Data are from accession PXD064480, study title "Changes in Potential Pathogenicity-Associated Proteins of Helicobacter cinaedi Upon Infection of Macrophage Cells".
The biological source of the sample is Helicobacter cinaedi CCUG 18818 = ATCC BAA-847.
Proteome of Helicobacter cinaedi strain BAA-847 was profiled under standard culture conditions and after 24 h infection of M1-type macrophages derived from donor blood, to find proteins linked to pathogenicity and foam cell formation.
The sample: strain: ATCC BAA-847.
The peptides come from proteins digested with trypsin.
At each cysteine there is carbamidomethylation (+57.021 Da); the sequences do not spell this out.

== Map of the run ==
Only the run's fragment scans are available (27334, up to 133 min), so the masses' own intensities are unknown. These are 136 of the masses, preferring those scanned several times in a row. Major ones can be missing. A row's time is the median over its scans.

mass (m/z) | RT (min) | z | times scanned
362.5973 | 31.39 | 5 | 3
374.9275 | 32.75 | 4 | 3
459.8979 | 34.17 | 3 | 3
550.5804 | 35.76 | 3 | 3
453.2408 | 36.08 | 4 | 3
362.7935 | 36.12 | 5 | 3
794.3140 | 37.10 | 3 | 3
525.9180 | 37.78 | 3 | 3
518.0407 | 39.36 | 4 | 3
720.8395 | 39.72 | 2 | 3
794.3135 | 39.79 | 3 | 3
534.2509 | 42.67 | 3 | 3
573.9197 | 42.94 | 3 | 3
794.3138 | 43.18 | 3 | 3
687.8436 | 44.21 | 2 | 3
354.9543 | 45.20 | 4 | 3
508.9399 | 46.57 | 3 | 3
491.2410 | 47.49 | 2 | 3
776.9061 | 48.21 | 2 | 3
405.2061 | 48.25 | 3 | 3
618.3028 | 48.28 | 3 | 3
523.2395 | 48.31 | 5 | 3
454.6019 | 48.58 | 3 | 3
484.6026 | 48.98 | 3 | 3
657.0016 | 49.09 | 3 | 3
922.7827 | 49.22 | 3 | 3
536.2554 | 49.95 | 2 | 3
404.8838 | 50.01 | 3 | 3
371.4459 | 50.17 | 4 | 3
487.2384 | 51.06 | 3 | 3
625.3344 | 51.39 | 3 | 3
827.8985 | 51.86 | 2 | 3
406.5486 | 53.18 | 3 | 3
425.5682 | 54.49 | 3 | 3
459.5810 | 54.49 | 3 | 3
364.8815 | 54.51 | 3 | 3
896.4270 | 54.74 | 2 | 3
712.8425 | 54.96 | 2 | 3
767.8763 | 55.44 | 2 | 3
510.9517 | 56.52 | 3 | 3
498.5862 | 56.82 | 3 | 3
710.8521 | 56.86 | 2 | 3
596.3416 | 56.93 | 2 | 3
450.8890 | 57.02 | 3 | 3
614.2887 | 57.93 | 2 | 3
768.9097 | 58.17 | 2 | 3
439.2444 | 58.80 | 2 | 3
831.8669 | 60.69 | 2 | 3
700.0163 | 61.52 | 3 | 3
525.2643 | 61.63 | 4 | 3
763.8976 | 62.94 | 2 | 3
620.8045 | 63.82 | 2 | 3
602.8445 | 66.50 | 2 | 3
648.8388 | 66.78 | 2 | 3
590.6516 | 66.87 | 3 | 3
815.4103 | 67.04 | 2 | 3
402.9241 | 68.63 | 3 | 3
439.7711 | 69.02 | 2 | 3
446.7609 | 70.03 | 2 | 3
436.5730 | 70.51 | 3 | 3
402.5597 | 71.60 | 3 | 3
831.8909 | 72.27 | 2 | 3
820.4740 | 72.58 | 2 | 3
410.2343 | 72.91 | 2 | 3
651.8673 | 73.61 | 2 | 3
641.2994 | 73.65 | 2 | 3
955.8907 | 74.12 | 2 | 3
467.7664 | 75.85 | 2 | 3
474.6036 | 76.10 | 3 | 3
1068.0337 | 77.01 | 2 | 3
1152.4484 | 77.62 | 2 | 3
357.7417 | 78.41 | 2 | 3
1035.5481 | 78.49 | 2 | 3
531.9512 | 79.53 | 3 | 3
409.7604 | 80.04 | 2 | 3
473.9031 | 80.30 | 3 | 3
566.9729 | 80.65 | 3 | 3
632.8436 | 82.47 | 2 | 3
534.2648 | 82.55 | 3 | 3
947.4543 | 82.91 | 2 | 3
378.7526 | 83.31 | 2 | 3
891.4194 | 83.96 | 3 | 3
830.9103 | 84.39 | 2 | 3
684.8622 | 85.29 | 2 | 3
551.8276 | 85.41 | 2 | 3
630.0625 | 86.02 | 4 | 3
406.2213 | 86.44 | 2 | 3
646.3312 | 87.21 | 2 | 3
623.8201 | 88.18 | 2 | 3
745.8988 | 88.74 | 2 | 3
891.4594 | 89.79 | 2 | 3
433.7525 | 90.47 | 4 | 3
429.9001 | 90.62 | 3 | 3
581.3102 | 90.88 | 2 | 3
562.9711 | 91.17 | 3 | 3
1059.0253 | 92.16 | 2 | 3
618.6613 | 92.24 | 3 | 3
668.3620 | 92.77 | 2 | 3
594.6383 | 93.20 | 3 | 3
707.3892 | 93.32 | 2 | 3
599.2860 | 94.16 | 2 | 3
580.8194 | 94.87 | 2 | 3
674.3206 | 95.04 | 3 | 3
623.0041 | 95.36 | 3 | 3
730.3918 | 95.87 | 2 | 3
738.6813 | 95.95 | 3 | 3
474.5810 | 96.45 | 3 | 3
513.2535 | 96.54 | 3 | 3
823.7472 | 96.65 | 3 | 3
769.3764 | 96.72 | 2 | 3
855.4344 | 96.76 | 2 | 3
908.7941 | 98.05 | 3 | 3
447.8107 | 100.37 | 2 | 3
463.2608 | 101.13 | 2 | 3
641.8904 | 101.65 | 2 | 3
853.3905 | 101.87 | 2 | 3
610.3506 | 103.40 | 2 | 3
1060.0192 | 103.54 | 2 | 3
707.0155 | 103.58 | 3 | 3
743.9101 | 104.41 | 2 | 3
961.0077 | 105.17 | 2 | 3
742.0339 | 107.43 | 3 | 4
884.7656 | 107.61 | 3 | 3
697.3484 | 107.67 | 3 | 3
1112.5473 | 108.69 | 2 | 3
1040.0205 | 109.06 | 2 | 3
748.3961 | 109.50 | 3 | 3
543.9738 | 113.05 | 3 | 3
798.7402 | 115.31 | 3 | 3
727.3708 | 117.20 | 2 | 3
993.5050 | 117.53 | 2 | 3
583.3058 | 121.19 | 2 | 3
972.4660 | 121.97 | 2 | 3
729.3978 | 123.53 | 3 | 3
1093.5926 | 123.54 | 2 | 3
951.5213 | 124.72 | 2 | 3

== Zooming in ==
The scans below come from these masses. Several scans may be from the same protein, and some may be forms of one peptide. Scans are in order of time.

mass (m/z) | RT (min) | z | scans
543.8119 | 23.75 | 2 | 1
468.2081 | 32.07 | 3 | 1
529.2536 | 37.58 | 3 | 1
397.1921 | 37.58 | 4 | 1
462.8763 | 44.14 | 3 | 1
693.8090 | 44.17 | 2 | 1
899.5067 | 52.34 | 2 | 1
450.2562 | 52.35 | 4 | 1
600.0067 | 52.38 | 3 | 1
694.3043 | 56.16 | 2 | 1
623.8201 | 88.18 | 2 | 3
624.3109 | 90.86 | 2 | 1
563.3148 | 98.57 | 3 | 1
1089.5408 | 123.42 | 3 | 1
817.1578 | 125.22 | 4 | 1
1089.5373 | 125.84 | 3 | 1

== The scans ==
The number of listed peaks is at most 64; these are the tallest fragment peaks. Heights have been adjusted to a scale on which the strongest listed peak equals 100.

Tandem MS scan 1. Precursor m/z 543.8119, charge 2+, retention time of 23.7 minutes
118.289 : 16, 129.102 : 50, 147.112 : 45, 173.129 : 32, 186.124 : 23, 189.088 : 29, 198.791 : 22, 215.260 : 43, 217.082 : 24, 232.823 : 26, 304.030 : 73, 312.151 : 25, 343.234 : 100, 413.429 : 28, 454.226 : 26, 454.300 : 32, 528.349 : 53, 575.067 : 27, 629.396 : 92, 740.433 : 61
Peak annotations:
ion	m/z
y1 +K	147.11
y3 +PV	343.23
y5 +GK	528.35
y6 +T	629.40
b2 +ES	217.08
y1-H2O	129.10
y4-NH3	454.30
y7-NH3	740.43
b3-H2O	312.15
a2	189.09
int(GK)	186.12
Likeliest peptide: ESLQTGKPVK, 99%
From: Aspartate ammonia-lyase (aspA, A0AAI8QH55)

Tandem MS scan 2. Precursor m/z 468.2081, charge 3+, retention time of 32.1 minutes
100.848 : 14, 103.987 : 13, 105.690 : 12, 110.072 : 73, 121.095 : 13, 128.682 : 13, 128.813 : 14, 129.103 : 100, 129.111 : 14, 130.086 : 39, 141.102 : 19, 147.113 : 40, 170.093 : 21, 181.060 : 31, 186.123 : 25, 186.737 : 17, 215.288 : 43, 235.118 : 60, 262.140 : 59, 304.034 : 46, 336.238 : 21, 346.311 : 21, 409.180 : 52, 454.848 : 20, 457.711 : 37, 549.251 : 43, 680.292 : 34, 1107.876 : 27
Peak annotations:
ion	m/z
y1 +K	147.11
y2 +D	262.14
y5 +SAE	549.25
y6 +M	680.29
y7++ +H	409.18
y8++ +P	457.71
y1-H2O	129.10
y1-NH3	130.09
int(PH)	235.12
imm H	110.07
Likeliest peptide: NM(ox)LNPHMSAEDK, 99%
From: Aspartate ammonia-lyase (aspA, A0AAI8QH55)

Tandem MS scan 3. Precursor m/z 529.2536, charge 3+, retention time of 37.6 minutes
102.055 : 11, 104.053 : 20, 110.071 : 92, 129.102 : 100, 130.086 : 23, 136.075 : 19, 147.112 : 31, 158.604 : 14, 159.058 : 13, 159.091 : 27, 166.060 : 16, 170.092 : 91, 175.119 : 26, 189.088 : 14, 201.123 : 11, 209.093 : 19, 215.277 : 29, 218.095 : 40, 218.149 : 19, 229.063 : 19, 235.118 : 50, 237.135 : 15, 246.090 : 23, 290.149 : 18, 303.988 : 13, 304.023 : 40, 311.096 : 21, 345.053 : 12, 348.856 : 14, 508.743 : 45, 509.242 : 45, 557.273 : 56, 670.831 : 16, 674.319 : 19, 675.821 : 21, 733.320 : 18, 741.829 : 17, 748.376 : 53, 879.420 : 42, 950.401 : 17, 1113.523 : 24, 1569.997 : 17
Peak annotations:
ion	m/z
y1 +K	147.11
y2 +A	218.15
y7	748.38
y8 +M	879.42
y9++ +H	508.74
y10 +P	1113.52
y10++	557.27
y12++ +LN	670.83
b2 +NM	246.09
y1-H2O	129.10
y1-NH3	130.09
y2-NH3	201.12
b2-NH3	229.06
a2	218.10
int(PH)	235.12
imm E	102.06
imm M	104.05
imm H	110.07
y9++ isotope	509.24
Likeliest peptide: NMLNPHMSAEDKAK, 99%
From: Aspartate ammonia-lyase (aspA, A0AAI8QH55)

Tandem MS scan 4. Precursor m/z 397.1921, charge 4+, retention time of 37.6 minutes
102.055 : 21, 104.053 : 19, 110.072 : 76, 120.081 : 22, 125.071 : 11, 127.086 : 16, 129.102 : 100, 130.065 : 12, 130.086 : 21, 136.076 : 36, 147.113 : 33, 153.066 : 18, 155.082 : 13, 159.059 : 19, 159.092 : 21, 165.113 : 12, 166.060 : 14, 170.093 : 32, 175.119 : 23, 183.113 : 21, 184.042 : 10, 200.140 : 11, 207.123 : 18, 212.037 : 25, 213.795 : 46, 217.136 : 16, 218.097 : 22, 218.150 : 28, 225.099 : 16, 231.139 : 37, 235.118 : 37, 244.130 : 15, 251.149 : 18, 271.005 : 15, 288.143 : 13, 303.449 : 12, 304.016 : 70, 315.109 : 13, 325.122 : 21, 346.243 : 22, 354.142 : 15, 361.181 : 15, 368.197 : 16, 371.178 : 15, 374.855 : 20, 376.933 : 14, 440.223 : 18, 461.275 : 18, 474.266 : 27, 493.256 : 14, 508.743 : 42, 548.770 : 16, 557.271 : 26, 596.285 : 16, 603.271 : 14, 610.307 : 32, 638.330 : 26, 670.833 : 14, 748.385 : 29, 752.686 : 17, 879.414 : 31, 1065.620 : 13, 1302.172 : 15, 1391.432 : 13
Same neutral mass as scan 3, at another charge and at about the same time. Recurring here: that scan's y1, y2, y7, y8, y9++, y10++ and y12++.
Peak annotations:
ion	m/z
y1 +K	147.11
y2 +A	218.15
y3 +K	346.24
y4 +D	461.28
y4++	231.14
y7 +SAE	748.39
y8 +M	879.41
y9++ +H	508.74
y10++ +P	557.27
y12++ +LN	670.83
y1-H2O	129.10
y1-NH3	130.09
y2-H2O	200.14
y3-NH3++	165.11
a2	218.10
imm E	102.06
imm M	104.05
imm H	110.07
Likeliest peptide: NMLNPHMSAEDKAK, 99%
From: Aspartate ammonia-lyase (aspA, A0AAI8QH55)

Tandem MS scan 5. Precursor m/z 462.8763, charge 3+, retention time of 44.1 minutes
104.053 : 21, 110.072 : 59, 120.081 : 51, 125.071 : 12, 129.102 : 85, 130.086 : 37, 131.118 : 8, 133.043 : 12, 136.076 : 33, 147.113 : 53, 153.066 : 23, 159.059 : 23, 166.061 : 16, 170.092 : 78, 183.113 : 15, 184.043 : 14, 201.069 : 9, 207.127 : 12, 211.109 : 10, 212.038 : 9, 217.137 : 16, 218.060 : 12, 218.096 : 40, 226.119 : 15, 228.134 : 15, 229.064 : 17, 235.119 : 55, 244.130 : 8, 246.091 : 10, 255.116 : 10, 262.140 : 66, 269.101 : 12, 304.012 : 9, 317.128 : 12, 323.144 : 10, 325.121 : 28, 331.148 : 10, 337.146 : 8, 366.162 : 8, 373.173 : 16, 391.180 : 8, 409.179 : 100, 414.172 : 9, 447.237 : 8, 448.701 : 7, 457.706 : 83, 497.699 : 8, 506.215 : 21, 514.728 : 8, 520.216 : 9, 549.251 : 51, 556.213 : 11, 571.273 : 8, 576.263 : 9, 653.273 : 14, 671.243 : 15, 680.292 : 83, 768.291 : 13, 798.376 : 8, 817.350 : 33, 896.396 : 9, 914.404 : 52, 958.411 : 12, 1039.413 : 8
Against scan 2, the neutral mass is about 16.00 Da lighter. Recurring here: that scan's y1, y2, y5, y6, y7++ and y8++.
Peak annotations:
ion	m/z
y1 +K	147.11
y2 +D	262.14
y3 +E	391.18
y5 +SA	549.25
y6 +M	680.29
y7 +H	817.35
y7++	409.18
y8 +P	914.40
y8++	457.71
y9++ +N	514.73
y10++ +L	571.27
b2 +NM	246.09
y1-H2O	129.10
y1-NH3	130.09
y2-H2O	244.13
y3-H2O	373.17
y8-H2O	896.40
y8-H2O++	448.70
y9-NH3++	506.22
b2-NH3	229.06
a2	218.10
int(LN)	228.13
int(PH)	235.12
int(PHM)	366.16
int(PHMSAE)	653.27
imm M	104.05
imm H	110.07
Likeliest peptide: NMLNPHMSAEDK, 99%
From: Aspartate ammonia-lyase (aspA, A0AAI8QH55)

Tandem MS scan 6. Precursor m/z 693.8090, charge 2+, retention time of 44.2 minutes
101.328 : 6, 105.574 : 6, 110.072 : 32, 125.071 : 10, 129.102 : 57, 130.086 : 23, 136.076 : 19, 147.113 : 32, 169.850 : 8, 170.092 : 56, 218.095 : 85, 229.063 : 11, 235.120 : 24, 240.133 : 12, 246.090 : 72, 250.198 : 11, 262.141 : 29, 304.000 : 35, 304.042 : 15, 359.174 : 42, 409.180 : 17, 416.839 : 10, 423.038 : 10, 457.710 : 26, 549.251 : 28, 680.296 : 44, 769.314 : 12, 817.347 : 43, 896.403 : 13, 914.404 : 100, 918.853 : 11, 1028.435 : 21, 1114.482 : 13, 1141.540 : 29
Same neutral mass as scan 5, in a different charge state and at about the same time. Recurring here: that scan's y1, y2, y5, y6, y7, y7++, y8 and y8++.
Peak annotations:
ion	m/z
y1 +K	147.11
y2 +D	262.14
y5 +SAE	549.25
y6 +M	680.30
y7 +H	817.35
y7++	409.18
y8 +P	914.40
y8++	457.71
y9 +N	1028.44
y10 +L	1141.54
b2 +NM	246.09
b3 +L	359.17
y1-H2O	129.10
y1-NH3	130.09
y8-H2O	896.40
b2-NH3	229.06
a2	218.10
int(PH)	235.12
imm H	110.07
Likeliest peptide: NMLNPHMSAEDK, 99%
From: Aspartate ammonia-lyase (aspA, A0AAI8QH55)

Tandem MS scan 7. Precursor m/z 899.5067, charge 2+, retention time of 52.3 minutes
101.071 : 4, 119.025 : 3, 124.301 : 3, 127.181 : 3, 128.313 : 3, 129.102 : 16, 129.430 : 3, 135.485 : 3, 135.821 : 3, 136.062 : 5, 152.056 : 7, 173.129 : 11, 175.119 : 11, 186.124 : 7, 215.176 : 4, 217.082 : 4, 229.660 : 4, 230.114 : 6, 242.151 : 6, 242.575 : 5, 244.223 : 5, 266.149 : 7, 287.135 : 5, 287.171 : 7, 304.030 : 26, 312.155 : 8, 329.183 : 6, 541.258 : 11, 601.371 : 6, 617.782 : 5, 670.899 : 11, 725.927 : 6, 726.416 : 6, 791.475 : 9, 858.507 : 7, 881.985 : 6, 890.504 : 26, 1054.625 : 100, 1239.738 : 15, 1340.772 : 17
Relative to scan 1, the neutral mass is about 711.39 Da heavier. Recurring here: scan 1's b2. Moved by the same mass: that scan's y1 to 858.51 (y7 here), y3 to 1054.63 (y9 here), y5 to 1239.74 (y11 here), y6 to 1340.77 (y12 here).
Peak annotations:
ion	m/z
y1 +R	175.12
y5	601.37
y7 +KE	858.51
y9 +PV	1054.63
y11 +GK	1239.74
y12 +T	1340.77
y12++	670.90
y14++ +LQ	791.48
b2 +ES	217.08
y2-NH3	287.14
y13-H2O++	725.93
y13-NH3++	726.42
b3-H2O	312.16
b5-H2O	541.26
precursor-H2O++	890.50
int(GK)	186.12
int(QT)	230.11
int(LQ)	242.15
int(TGK)	287.17
int(SLQ)	329.18
imm Q	101.07
Likeliest peptide: ESLQTGKPVKEIALER, 90%
From: Aspartate ammonia-lyase (aspA, A0AAI8QH55)

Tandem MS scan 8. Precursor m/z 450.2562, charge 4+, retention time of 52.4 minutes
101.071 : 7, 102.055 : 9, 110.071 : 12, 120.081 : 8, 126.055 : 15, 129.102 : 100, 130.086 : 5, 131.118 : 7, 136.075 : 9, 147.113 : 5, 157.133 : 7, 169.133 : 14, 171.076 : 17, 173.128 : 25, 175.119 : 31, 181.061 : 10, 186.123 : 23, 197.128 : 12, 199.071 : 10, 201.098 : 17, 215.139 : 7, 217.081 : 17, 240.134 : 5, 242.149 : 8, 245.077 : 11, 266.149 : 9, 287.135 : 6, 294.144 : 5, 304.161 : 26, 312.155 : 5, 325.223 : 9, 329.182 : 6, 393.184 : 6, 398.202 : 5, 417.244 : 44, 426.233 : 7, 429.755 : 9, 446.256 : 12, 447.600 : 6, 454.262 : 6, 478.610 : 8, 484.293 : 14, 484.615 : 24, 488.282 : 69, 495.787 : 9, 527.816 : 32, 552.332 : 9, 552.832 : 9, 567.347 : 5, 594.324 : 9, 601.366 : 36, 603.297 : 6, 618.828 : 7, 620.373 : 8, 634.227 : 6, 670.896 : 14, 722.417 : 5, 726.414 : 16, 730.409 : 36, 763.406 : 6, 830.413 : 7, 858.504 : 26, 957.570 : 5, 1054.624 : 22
The same neutral mass as scan 7, at another charge and at about the same time. Shared peaks include scan 7's b2, y1, y5, y7, y9 and y12++.
Peak annotations:
ion	m/z
y1 +R	175.12
y2 +E	304.16
y3 +L	417.24
y4 +A	488.28
y5 +I	601.37
y6 +E	730.41
y7 +K	858.50
y7++	429.76
y8 +V	957.57
y9 +P	1054.62
y9++	527.82
y11++ +GK	620.37
y12++ +T	670.90
y12+++	447.60
b2 +ES	217.08
y2-NH3	287.14
y13-NH3++	726.41
b2-H2O	199.07
b3-H2O	312.16
a1	102.06
int(PV-CO)	169.13
int(GK)	186.12
int(PV)	197.13
int(LQ)	242.15
int(KPV)	325.22
int(SLQ)	329.18
int(PVKE)	454.26
int(PVKEI)	567.35
imm Q	101.07
Likeliest peptide: ESLQTGKPVKEIALER, 99%
From: Aspartate ammonia-lyase (aspA, A0AAI8QH55)

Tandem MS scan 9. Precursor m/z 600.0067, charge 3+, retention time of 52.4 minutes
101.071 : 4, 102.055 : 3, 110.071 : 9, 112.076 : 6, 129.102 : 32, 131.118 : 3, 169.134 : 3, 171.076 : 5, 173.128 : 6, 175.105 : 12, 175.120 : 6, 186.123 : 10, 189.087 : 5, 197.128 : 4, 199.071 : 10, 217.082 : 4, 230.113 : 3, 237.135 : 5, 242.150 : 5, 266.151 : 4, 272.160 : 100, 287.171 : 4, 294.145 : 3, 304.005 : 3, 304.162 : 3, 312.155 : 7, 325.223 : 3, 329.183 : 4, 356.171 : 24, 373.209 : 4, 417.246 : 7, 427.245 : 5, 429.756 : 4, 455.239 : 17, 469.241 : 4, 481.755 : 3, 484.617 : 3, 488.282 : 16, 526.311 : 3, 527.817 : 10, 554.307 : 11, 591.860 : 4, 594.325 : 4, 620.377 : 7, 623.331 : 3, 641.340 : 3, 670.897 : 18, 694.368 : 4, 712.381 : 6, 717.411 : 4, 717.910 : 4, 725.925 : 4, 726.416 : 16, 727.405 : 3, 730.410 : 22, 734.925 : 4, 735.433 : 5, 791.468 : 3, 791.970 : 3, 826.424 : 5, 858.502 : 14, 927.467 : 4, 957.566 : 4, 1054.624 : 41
The same neutral mass as scan 7, in a different charge state and at about the same time. Shared peaks include scan 7's b2, y1, y7, y9, y12++ and y14++.
Peak annotations:
ion	m/z
y1 +R	175.12
y2 +E	304.16
y3 +L	417.25
y4 +A	488.28
y6 +EI	730.41
y7 +K	858.50
y7++	429.76
y8 +V	957.57
y9 +P	1054.62
y9++	527.82
y10++ +K	591.86
y11++ +G	620.38
y12++ +T	670.90
y13++ +Q	734.93
y14++ +L	791.47
b2 +ES	217.08
y13-H2O++	725.93
y13-NH3++	726.42
b2-H2O	199.07
b3-H2O	312.16
a1	102.06
a2	189.09
precursor-NH3+++	594.33
int(TGK)	287.17
int(KPV)	325.22
int(SLQ)	329.18
imm Q	101.07
y14++ isotope	791.97
Likeliest peptide: ESLQTGKPVKEIALER, 99%
From: Aspartate ammonia-lyase (aspA, A0AAI8QH55)

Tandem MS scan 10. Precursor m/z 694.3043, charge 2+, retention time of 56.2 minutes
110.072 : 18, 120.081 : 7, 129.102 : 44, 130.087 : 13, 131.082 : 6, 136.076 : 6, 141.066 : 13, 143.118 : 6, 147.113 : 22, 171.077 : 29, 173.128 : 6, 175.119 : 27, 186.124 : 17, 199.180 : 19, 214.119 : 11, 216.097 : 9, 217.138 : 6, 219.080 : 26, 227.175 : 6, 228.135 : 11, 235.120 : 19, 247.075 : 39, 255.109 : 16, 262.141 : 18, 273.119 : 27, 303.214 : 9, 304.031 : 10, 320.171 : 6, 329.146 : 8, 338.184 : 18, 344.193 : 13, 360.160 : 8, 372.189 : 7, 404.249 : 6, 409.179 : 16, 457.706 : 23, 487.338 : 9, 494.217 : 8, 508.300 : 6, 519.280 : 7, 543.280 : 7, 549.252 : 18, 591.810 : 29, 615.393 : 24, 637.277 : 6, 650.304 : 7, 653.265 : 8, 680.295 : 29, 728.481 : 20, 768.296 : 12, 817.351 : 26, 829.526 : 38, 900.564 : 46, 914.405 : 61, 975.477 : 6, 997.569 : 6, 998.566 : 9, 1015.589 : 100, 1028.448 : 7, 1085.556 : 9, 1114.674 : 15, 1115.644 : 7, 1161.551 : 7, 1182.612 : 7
Compared with scan 5, this peptide measures about 0.99 Da heavier. Recurring here: scan 5's y1, y2, y5, y6, y7, y7++, y8 and y8++. Moved by the same mass: scan 5's b2 to 247.08.
Peak annotations:
ion	m/z
y1 +K	147.11
y2 +D	262.14
y5 +SAE	549.25
y6 +M	680.30
y7 +H	817.35
y7++	409.18
y8 +P	914.41
y8++	457.71
y9 +N	1028.45
b2 +N(deam)M	247.08
b3 +L	360.16
y1-H2O	129.10
y1-NH3	130.09
a2	219.08
imm H	110.07
Likeliest peptide: N(deam)MLNPHMSAEDK, 98%
From: Aspartate ammonia-lyase (aspA, A0AAI8QH55)

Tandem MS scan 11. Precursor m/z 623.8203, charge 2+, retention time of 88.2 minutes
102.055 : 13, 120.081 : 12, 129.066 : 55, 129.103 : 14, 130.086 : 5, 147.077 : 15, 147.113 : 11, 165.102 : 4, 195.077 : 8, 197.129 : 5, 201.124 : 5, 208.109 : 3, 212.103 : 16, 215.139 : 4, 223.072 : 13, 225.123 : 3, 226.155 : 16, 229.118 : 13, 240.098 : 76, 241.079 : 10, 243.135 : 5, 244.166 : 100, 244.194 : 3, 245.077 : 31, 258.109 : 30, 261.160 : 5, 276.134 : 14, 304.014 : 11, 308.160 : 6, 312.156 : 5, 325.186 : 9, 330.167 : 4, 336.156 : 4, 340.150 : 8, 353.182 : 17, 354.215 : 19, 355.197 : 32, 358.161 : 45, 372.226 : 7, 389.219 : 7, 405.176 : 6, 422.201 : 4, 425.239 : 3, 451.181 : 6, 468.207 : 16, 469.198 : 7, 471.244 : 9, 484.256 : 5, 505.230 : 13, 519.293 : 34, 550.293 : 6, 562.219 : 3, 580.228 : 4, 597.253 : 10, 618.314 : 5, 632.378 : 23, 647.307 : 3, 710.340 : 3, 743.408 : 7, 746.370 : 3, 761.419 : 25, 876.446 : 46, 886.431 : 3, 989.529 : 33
Peak annotations:
ion	m/z
y1 +K	147.11
y2 +P	244.17
y3 +Q	372.23
y4 +F	519.29
y5 +I	632.38
y6 +E	761.42
y7 +D	876.45
y8 +L	989.53
b2 +EQ	258.11
y1-H2O	129.10
y1-NH3	130.09
y2-H2O	226.16
y3-H2O	354.22
y3-NH3	355.20
y6-H2O	743.41
y9-H2O++	550.29
b2-H2O	240.10
b2-NH3	241.08
b3-H2O	353.18
b4-H2O	468.21
b4-NH3	469.20
b5-H2O	597.25
b6-H2O	710.34
a1	102.06
int(LD-CO)	201.12
int(EI-CO)	215.14
int(EI-H2O)	225.12
int(LD)	229.12
int(EI)	243.14
int(DE)	245.08
int(IF)	261.16
int(FQ)	276.13
int(LDE-H2O)	340.15
int(LDE)	358.16
int(IFQ)	389.22
int(LDEI)	471.24
int(DEIF)	505.23
imm F	120.08
Likeliest peptide: EQLDEIFQPK, 99%
From: Aspartate ammonia-lyase (aspA, A0AAI8QH55)

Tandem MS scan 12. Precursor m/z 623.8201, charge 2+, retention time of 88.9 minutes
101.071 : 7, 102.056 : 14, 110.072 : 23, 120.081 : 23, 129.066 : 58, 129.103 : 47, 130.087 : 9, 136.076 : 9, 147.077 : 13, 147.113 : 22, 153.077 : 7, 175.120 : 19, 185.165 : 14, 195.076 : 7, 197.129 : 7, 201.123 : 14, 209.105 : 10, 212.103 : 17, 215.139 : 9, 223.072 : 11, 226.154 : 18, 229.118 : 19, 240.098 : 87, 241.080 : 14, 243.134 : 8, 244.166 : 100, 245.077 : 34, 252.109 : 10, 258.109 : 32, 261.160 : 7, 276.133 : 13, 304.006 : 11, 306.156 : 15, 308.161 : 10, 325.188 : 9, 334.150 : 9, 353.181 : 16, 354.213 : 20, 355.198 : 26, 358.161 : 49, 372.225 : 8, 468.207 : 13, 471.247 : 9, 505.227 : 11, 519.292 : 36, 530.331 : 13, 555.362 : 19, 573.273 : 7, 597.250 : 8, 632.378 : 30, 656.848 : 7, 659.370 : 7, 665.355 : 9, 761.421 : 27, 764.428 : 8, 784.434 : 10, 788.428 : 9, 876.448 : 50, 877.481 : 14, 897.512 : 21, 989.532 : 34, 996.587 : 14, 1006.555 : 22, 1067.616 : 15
The same precursor as scan 11. The peaks in common include scan 11's y1, y2, y3, y4, y5, y6, y7 and y8.
Peak annotations:
ion	m/z
y1 +K	147.11
y2 +P	244.17
y3 +Q	372.23
y4 +F	519.29
y5 +I	632.38
y6 +E	761.42
y7 +D	876.45
y8 +L	989.53
b2 +EQ	258.11
y1-H2O	129.10
y1-NH3	130.09
y2-H2O	226.15
y3-H2O	354.21
y3-NH3	355.20
b2-H2O	240.10
b2-NH3	241.08
b3-H2O	353.18
b4-H2O	468.21
b5-H2O	597.25
a1	102.06
int(LD-CO)	201.12
int(EI-CO)	215.14
int(LD)	229.12
int(EI)	243.13
int(DE)	245.08
int(IF)	261.16
int(FQ)	276.13
int(LDE)	358.16
int(LDEI)	471.25
int(DEIF)	505.23
imm Q	101.07
imm F	120.08
Likeliest peptide: EQLDEIFQPK, 99%
From: Aspartate ammonia-lyase (aspA, A0AAI8QH55)

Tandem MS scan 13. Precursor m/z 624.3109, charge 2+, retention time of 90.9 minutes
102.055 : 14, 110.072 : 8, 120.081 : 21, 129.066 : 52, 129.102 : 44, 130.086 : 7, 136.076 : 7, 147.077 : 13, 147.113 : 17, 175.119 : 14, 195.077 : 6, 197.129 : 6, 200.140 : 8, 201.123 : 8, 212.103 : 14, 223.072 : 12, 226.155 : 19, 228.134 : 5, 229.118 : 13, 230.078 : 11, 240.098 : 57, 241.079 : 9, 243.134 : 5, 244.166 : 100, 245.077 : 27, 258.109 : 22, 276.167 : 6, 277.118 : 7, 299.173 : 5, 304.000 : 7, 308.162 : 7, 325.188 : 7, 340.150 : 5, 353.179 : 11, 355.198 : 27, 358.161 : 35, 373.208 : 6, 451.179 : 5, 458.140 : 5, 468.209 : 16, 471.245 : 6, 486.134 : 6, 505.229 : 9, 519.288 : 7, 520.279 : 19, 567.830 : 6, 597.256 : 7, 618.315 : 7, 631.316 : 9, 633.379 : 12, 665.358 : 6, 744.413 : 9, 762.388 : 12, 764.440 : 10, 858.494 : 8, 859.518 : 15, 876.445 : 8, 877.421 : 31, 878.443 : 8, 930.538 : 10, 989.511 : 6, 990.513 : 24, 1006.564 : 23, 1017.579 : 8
Compared with scan 11, the neutral mass is about 0.98 Da heavier. Recurring here: scan 11's b2, y1 and y2. Shifted by that mass: scan 11's y3 to 373.21, y4 to 520.28, y8 to 990.51.
Peak annotations:
ion	m/z
y1 +K	147.11
y2 +P	244.17
y3 +Q(deam)	373.21
y4 +F	520.28
y8	990.51
b2 +EQ	258.11
y1-H2O	129.10
y1-NH3	130.09
y2-H2O	226.16
y3-H2O	355.20
b2-H2O	240.10
b2-NH3	241.08
b3-H2O	353.18
b4-H2O	468.21
b5-H2O	597.26
a1	102.06
int(LDE-H2O)	340.15
int(LDE)	358.16
int(LDEI)	471.25
int(DEIF)	505.23
imm F	120.08
Likeliest peptide: EQLDEIFQ(deam)PK, 99%
From: Aspartate ammonia-lyase (aspA, A0AAI8QH55)

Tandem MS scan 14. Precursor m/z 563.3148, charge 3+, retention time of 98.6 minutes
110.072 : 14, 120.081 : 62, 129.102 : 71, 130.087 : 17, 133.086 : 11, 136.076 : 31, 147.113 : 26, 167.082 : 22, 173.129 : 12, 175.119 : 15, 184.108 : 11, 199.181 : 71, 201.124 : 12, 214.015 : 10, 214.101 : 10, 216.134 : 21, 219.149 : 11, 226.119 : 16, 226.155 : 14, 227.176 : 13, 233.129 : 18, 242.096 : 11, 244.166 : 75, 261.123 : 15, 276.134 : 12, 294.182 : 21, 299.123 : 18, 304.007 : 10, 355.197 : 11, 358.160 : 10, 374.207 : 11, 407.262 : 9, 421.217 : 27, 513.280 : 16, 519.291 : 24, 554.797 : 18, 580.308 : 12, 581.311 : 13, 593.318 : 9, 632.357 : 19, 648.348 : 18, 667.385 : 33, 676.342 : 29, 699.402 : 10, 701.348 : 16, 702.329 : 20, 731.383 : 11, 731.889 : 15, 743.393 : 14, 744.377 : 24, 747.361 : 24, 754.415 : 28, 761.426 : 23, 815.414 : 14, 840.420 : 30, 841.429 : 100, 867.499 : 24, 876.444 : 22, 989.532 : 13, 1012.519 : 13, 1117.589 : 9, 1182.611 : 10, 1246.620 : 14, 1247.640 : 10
Against scan 11, the neutral mass is about 441.30 Da heavier. Shared peaks include scan 11's y1, y2, y4, y6, y7 and y8. Moved by the same mass: that scan's b2 to 699.40 (b6 here).
Peak annotations:
ion	m/z
y1 +K	147.11
y2 +P	244.17
y4 +FQ	519.29
y6 +EI	761.43
y7 +D	876.44
y8 +L	989.53
y9 +Q	1117.59
y10 +E	1246.62
y12++ +SK	731.38
b2 +LL	227.18
b6	699.40
y1-H2O	129.10
y1-NH3	130.09
y2-H2O	226.16
y3-NH3	355.20
a2	199.18
int(LDE)	358.16
imm F	120.08
y12++ isotope	731.89
Likeliest peptide: LLSKEQLDEIFQPK, 99%
From: Aspartate ammonia-lyase (aspA, A0AAI8QH55)

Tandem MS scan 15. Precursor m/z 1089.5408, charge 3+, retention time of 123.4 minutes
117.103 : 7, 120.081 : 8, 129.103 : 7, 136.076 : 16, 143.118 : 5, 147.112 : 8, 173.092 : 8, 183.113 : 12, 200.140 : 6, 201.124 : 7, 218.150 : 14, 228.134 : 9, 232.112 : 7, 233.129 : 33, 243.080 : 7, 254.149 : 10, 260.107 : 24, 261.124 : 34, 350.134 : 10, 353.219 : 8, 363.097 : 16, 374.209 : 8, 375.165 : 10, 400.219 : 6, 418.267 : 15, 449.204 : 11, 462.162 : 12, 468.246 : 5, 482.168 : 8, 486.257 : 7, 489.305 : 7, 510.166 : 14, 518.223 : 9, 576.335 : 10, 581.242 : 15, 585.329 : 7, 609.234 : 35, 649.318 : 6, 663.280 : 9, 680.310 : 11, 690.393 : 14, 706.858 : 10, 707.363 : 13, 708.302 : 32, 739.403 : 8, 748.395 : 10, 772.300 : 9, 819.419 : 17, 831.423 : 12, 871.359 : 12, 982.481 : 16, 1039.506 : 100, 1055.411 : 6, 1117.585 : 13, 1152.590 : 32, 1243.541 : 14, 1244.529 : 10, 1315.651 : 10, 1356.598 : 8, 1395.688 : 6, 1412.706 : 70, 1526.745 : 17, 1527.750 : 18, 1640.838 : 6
Peak annotations:
ion	m/z
y1 +K	147.11
y2 +A	218.15
y4 +SI	418.27
y5 +A	489.31
y6 +S	576.34
y8 +EN	819.42
y9 +Y	982.48
y10 +G	1039.51
y11 +I	1152.59
y12 +Y	1315.65
y13 +P	1412.71
y13++	706.86
y14 +N	1526.75
b2 +VC	260.11
b4 +SD	462.16
b5 +F	609.23
b6 +V	708.30
b7 +Y	871.36
b11	1243.54
b12 +I	1356.60
y1-H2O	129.10
y2-H2O	200.14
y2-NH3	201.12
y12-H2O++	649.32
y13-NH3	1395.69
b9-H2O	1055.41
a2	232.11
a5	581.24
a6	680.31
int(TA)	173.09
int(LN)	228.13
int(PY-CO)	233.13
int(PY)	261.12
int(SDF)	350.13
int(CSD)	363.10
int(PYI)	374.21
int(NPY)	375.17
int(TALN)	400.22
int(SDFV)	449.20
int(CSDF)	510.17
imm F	120.08
imm Y	136.08
y13++ isotope	707.36
y14 isotope	1527.75
Likeliest peptide: VCSDFVYN(deam)SIGIVTALNPYIGYENSASIAK, 50%; VCSDFVYNSIGIVTALNPYIGYENSASIAK isolated at M+1, 45%
From: Aspartate ammonia-lyase (aspA, A0AAI8QH55)

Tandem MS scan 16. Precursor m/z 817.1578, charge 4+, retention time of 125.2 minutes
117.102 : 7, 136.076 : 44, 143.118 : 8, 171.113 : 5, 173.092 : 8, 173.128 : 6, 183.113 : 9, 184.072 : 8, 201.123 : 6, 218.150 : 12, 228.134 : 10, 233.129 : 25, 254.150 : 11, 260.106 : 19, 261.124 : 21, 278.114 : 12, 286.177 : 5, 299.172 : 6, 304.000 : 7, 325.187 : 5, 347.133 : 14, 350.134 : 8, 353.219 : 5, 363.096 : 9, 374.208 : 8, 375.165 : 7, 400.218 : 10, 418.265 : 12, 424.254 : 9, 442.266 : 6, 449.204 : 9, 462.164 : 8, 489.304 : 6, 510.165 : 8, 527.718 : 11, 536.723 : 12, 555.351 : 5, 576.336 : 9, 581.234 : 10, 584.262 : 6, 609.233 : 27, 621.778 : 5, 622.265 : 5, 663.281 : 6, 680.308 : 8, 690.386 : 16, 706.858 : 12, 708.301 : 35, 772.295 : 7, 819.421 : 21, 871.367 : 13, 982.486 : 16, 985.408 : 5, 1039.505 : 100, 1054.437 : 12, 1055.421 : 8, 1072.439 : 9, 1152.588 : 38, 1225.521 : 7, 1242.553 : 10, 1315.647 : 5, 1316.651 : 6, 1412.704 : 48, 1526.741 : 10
Peak annotations:
ion	m/z
y2 +AK	218.15
y4 +SI	418.27
y5 +A	489.30
y6 +S	576.34
y8 +EN	819.42
y9 +Y	982.49
y10 +G	1039.51
y11 +I	1152.59
y12 +Y	1315.65
y13 +P	1412.70
y13++	706.86
y14 +N	1526.74
b2 +VC	260.11
b4 +SD	462.16
b5 +F	609.23
b6 +V	708.30
b7 +Y	871.37
b8 +N	985.41
b9 +S	1072.44
b11 +IG	1242.55
y2-NH3	201.12
b9-H2O	1054.44
b9-NH3	1055.42
b11-NH3	1225.52
a5	581.23
a6	680.31
int(IG-CO)	143.12
int(IG)	171.11
int(TA)	173.09
int(LN)	228.13
int(PY-CO)	233.13
int(PY)	261.12
int(YN)	278.11
int(TAL)	286.18
int(ALN)	299.17
int(LNP)	325.19
int(SDF)	350.13
int(CSD)	363.10
int(PYI)	374.21
int(NPY)	375.17
int(TALN)	400.22
int(SDFV)	449.20
int(CSDF)	510.17
imm Y	136.08
y12 isotope	1316.65
Likeliest peptide: VCSDFVYNSIGIVTALNPYIGYENSASIAK, 99%
From: Aspartate ammonia-lyase (aspA, A0AAI8QH55)

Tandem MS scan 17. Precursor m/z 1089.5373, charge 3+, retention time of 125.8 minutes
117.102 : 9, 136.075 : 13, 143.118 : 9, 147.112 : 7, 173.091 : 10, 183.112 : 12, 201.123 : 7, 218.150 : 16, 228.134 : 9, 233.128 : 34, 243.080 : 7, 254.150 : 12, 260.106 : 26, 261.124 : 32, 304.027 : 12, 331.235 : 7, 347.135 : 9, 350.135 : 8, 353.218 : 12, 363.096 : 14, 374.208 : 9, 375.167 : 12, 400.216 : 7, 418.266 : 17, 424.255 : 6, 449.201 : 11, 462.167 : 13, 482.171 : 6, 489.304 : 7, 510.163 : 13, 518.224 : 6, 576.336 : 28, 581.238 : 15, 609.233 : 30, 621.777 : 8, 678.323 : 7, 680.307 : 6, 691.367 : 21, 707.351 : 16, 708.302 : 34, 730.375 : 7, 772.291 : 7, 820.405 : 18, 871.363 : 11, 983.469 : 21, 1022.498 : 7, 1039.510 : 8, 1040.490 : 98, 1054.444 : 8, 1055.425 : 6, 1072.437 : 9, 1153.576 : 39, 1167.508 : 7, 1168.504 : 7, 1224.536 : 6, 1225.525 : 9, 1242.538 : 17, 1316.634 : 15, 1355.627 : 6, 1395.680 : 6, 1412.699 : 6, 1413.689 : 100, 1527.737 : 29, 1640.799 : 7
Relative to scan 16, the neutral mass is about 0.99 Da heavier. Recurring here: that scan's b6, b7, b9, b11, y2, y4, y5 and y6. Moved by the same mass: that scan's y8 to 820.41, y9 to 983.47, y10 to 1040.49, y11 to 1153.58, y12 to 1316.63.
Peak annotations:
ion	m/z
y1 +K	147.11
y2 +A	218.15
y3 +I	331.24
y4 +S	418.27
y5 +A	489.30
y6 +S	576.34
y7 +N(deam)	691.37
y8 +E	820.41
y9 +Y	983.47
y10 +G	1040.49
y11 +I	1153.58
y12 +Y	1316.63
y13 +P	1413.69
y13++	707.35
y14 +N	1527.74
y15 +L	1640.80
b2 +VC	260.11
b3 +S	347.14
b4 +D	462.17
b5 +F	609.23
b6 +V	708.30
b7 +Y	871.36
b9 +NS	1072.44
b11 +IG	1242.54
b12 +I	1355.63
y2-NH3	201.12
y13-H2O	1395.68
b9-H2O	1054.44
b9-NH3	1055.43
b10-H2O	1167.51
b10-NH3	1168.50
b11-H2O	1224.54
b11-NH3	1225.53
a5	581.24
a6	680.31
int(TA)	173.09
int(LN)	228.13
int(PY-CO)	233.13
int(PY)	261.12
int(SDF)	350.14
int(CSD)	363.10
int(PYI)	374.21
int(NPY)	375.17
int(TALN)	400.22
int(SDFV)	449.20
int(CSDF)	510.16
imm Y	136.08
Likeliest peptide: VCSDFVYNSIGIVTALNPYIGYEN(deam)SASIAK, 99%
From: Aspartate ammonia-lyase (aspA, A0AAI8QH55)

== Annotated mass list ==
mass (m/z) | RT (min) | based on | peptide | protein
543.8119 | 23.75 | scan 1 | ESLQTGKPVK | aspA
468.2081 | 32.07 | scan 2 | NM(ox)LNPHMSAEDK | aspA
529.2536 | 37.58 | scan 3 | NMLNPHMSAEDKAK | aspA
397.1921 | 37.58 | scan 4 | NMLNPHMSAEDKAK | aspA
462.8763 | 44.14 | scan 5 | NMLNPHMSAEDK | aspA
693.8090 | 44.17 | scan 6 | NMLNPHMSAEDK | aspA
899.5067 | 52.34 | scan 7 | ESLQTGKPVKEIALER | aspA
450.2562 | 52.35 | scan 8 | ESLQTGKPVKEIALER | aspA
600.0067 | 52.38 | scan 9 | ESLQTGKPVKEIALER | aspA
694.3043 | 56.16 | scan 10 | N(deam)MLNPHMSAEDK | aspA
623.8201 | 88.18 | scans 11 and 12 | EQLDEIFQPK | aspA
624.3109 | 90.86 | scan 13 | EQLDEIFQ(deam)PK | aspA
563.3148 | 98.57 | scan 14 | LLSKEQLDEIFQPK | aspA
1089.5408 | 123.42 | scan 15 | VCSDFVYN(deam)SIGIVTALNPYIGYENSASIAK (uncertain) | aspA
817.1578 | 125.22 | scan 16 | VCSDFVYNSIGIVTALNPYIGYENSASIAK | aspA
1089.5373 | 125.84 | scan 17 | VCSDFVYNSIGIVTALNPYIGYEN(deam)SASIAK | aspA

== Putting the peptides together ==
- Scans 1, 2, 3, 4, 5, 6, 7, 8, 9, 10, 11, 12, 13, 14, 15, 16 and 17: 7 peptides of Aspartate ammonia-lyase (aspA, A0AAI8QH55). These scans cover residues 397-442 and 444-471 of its 479 residues.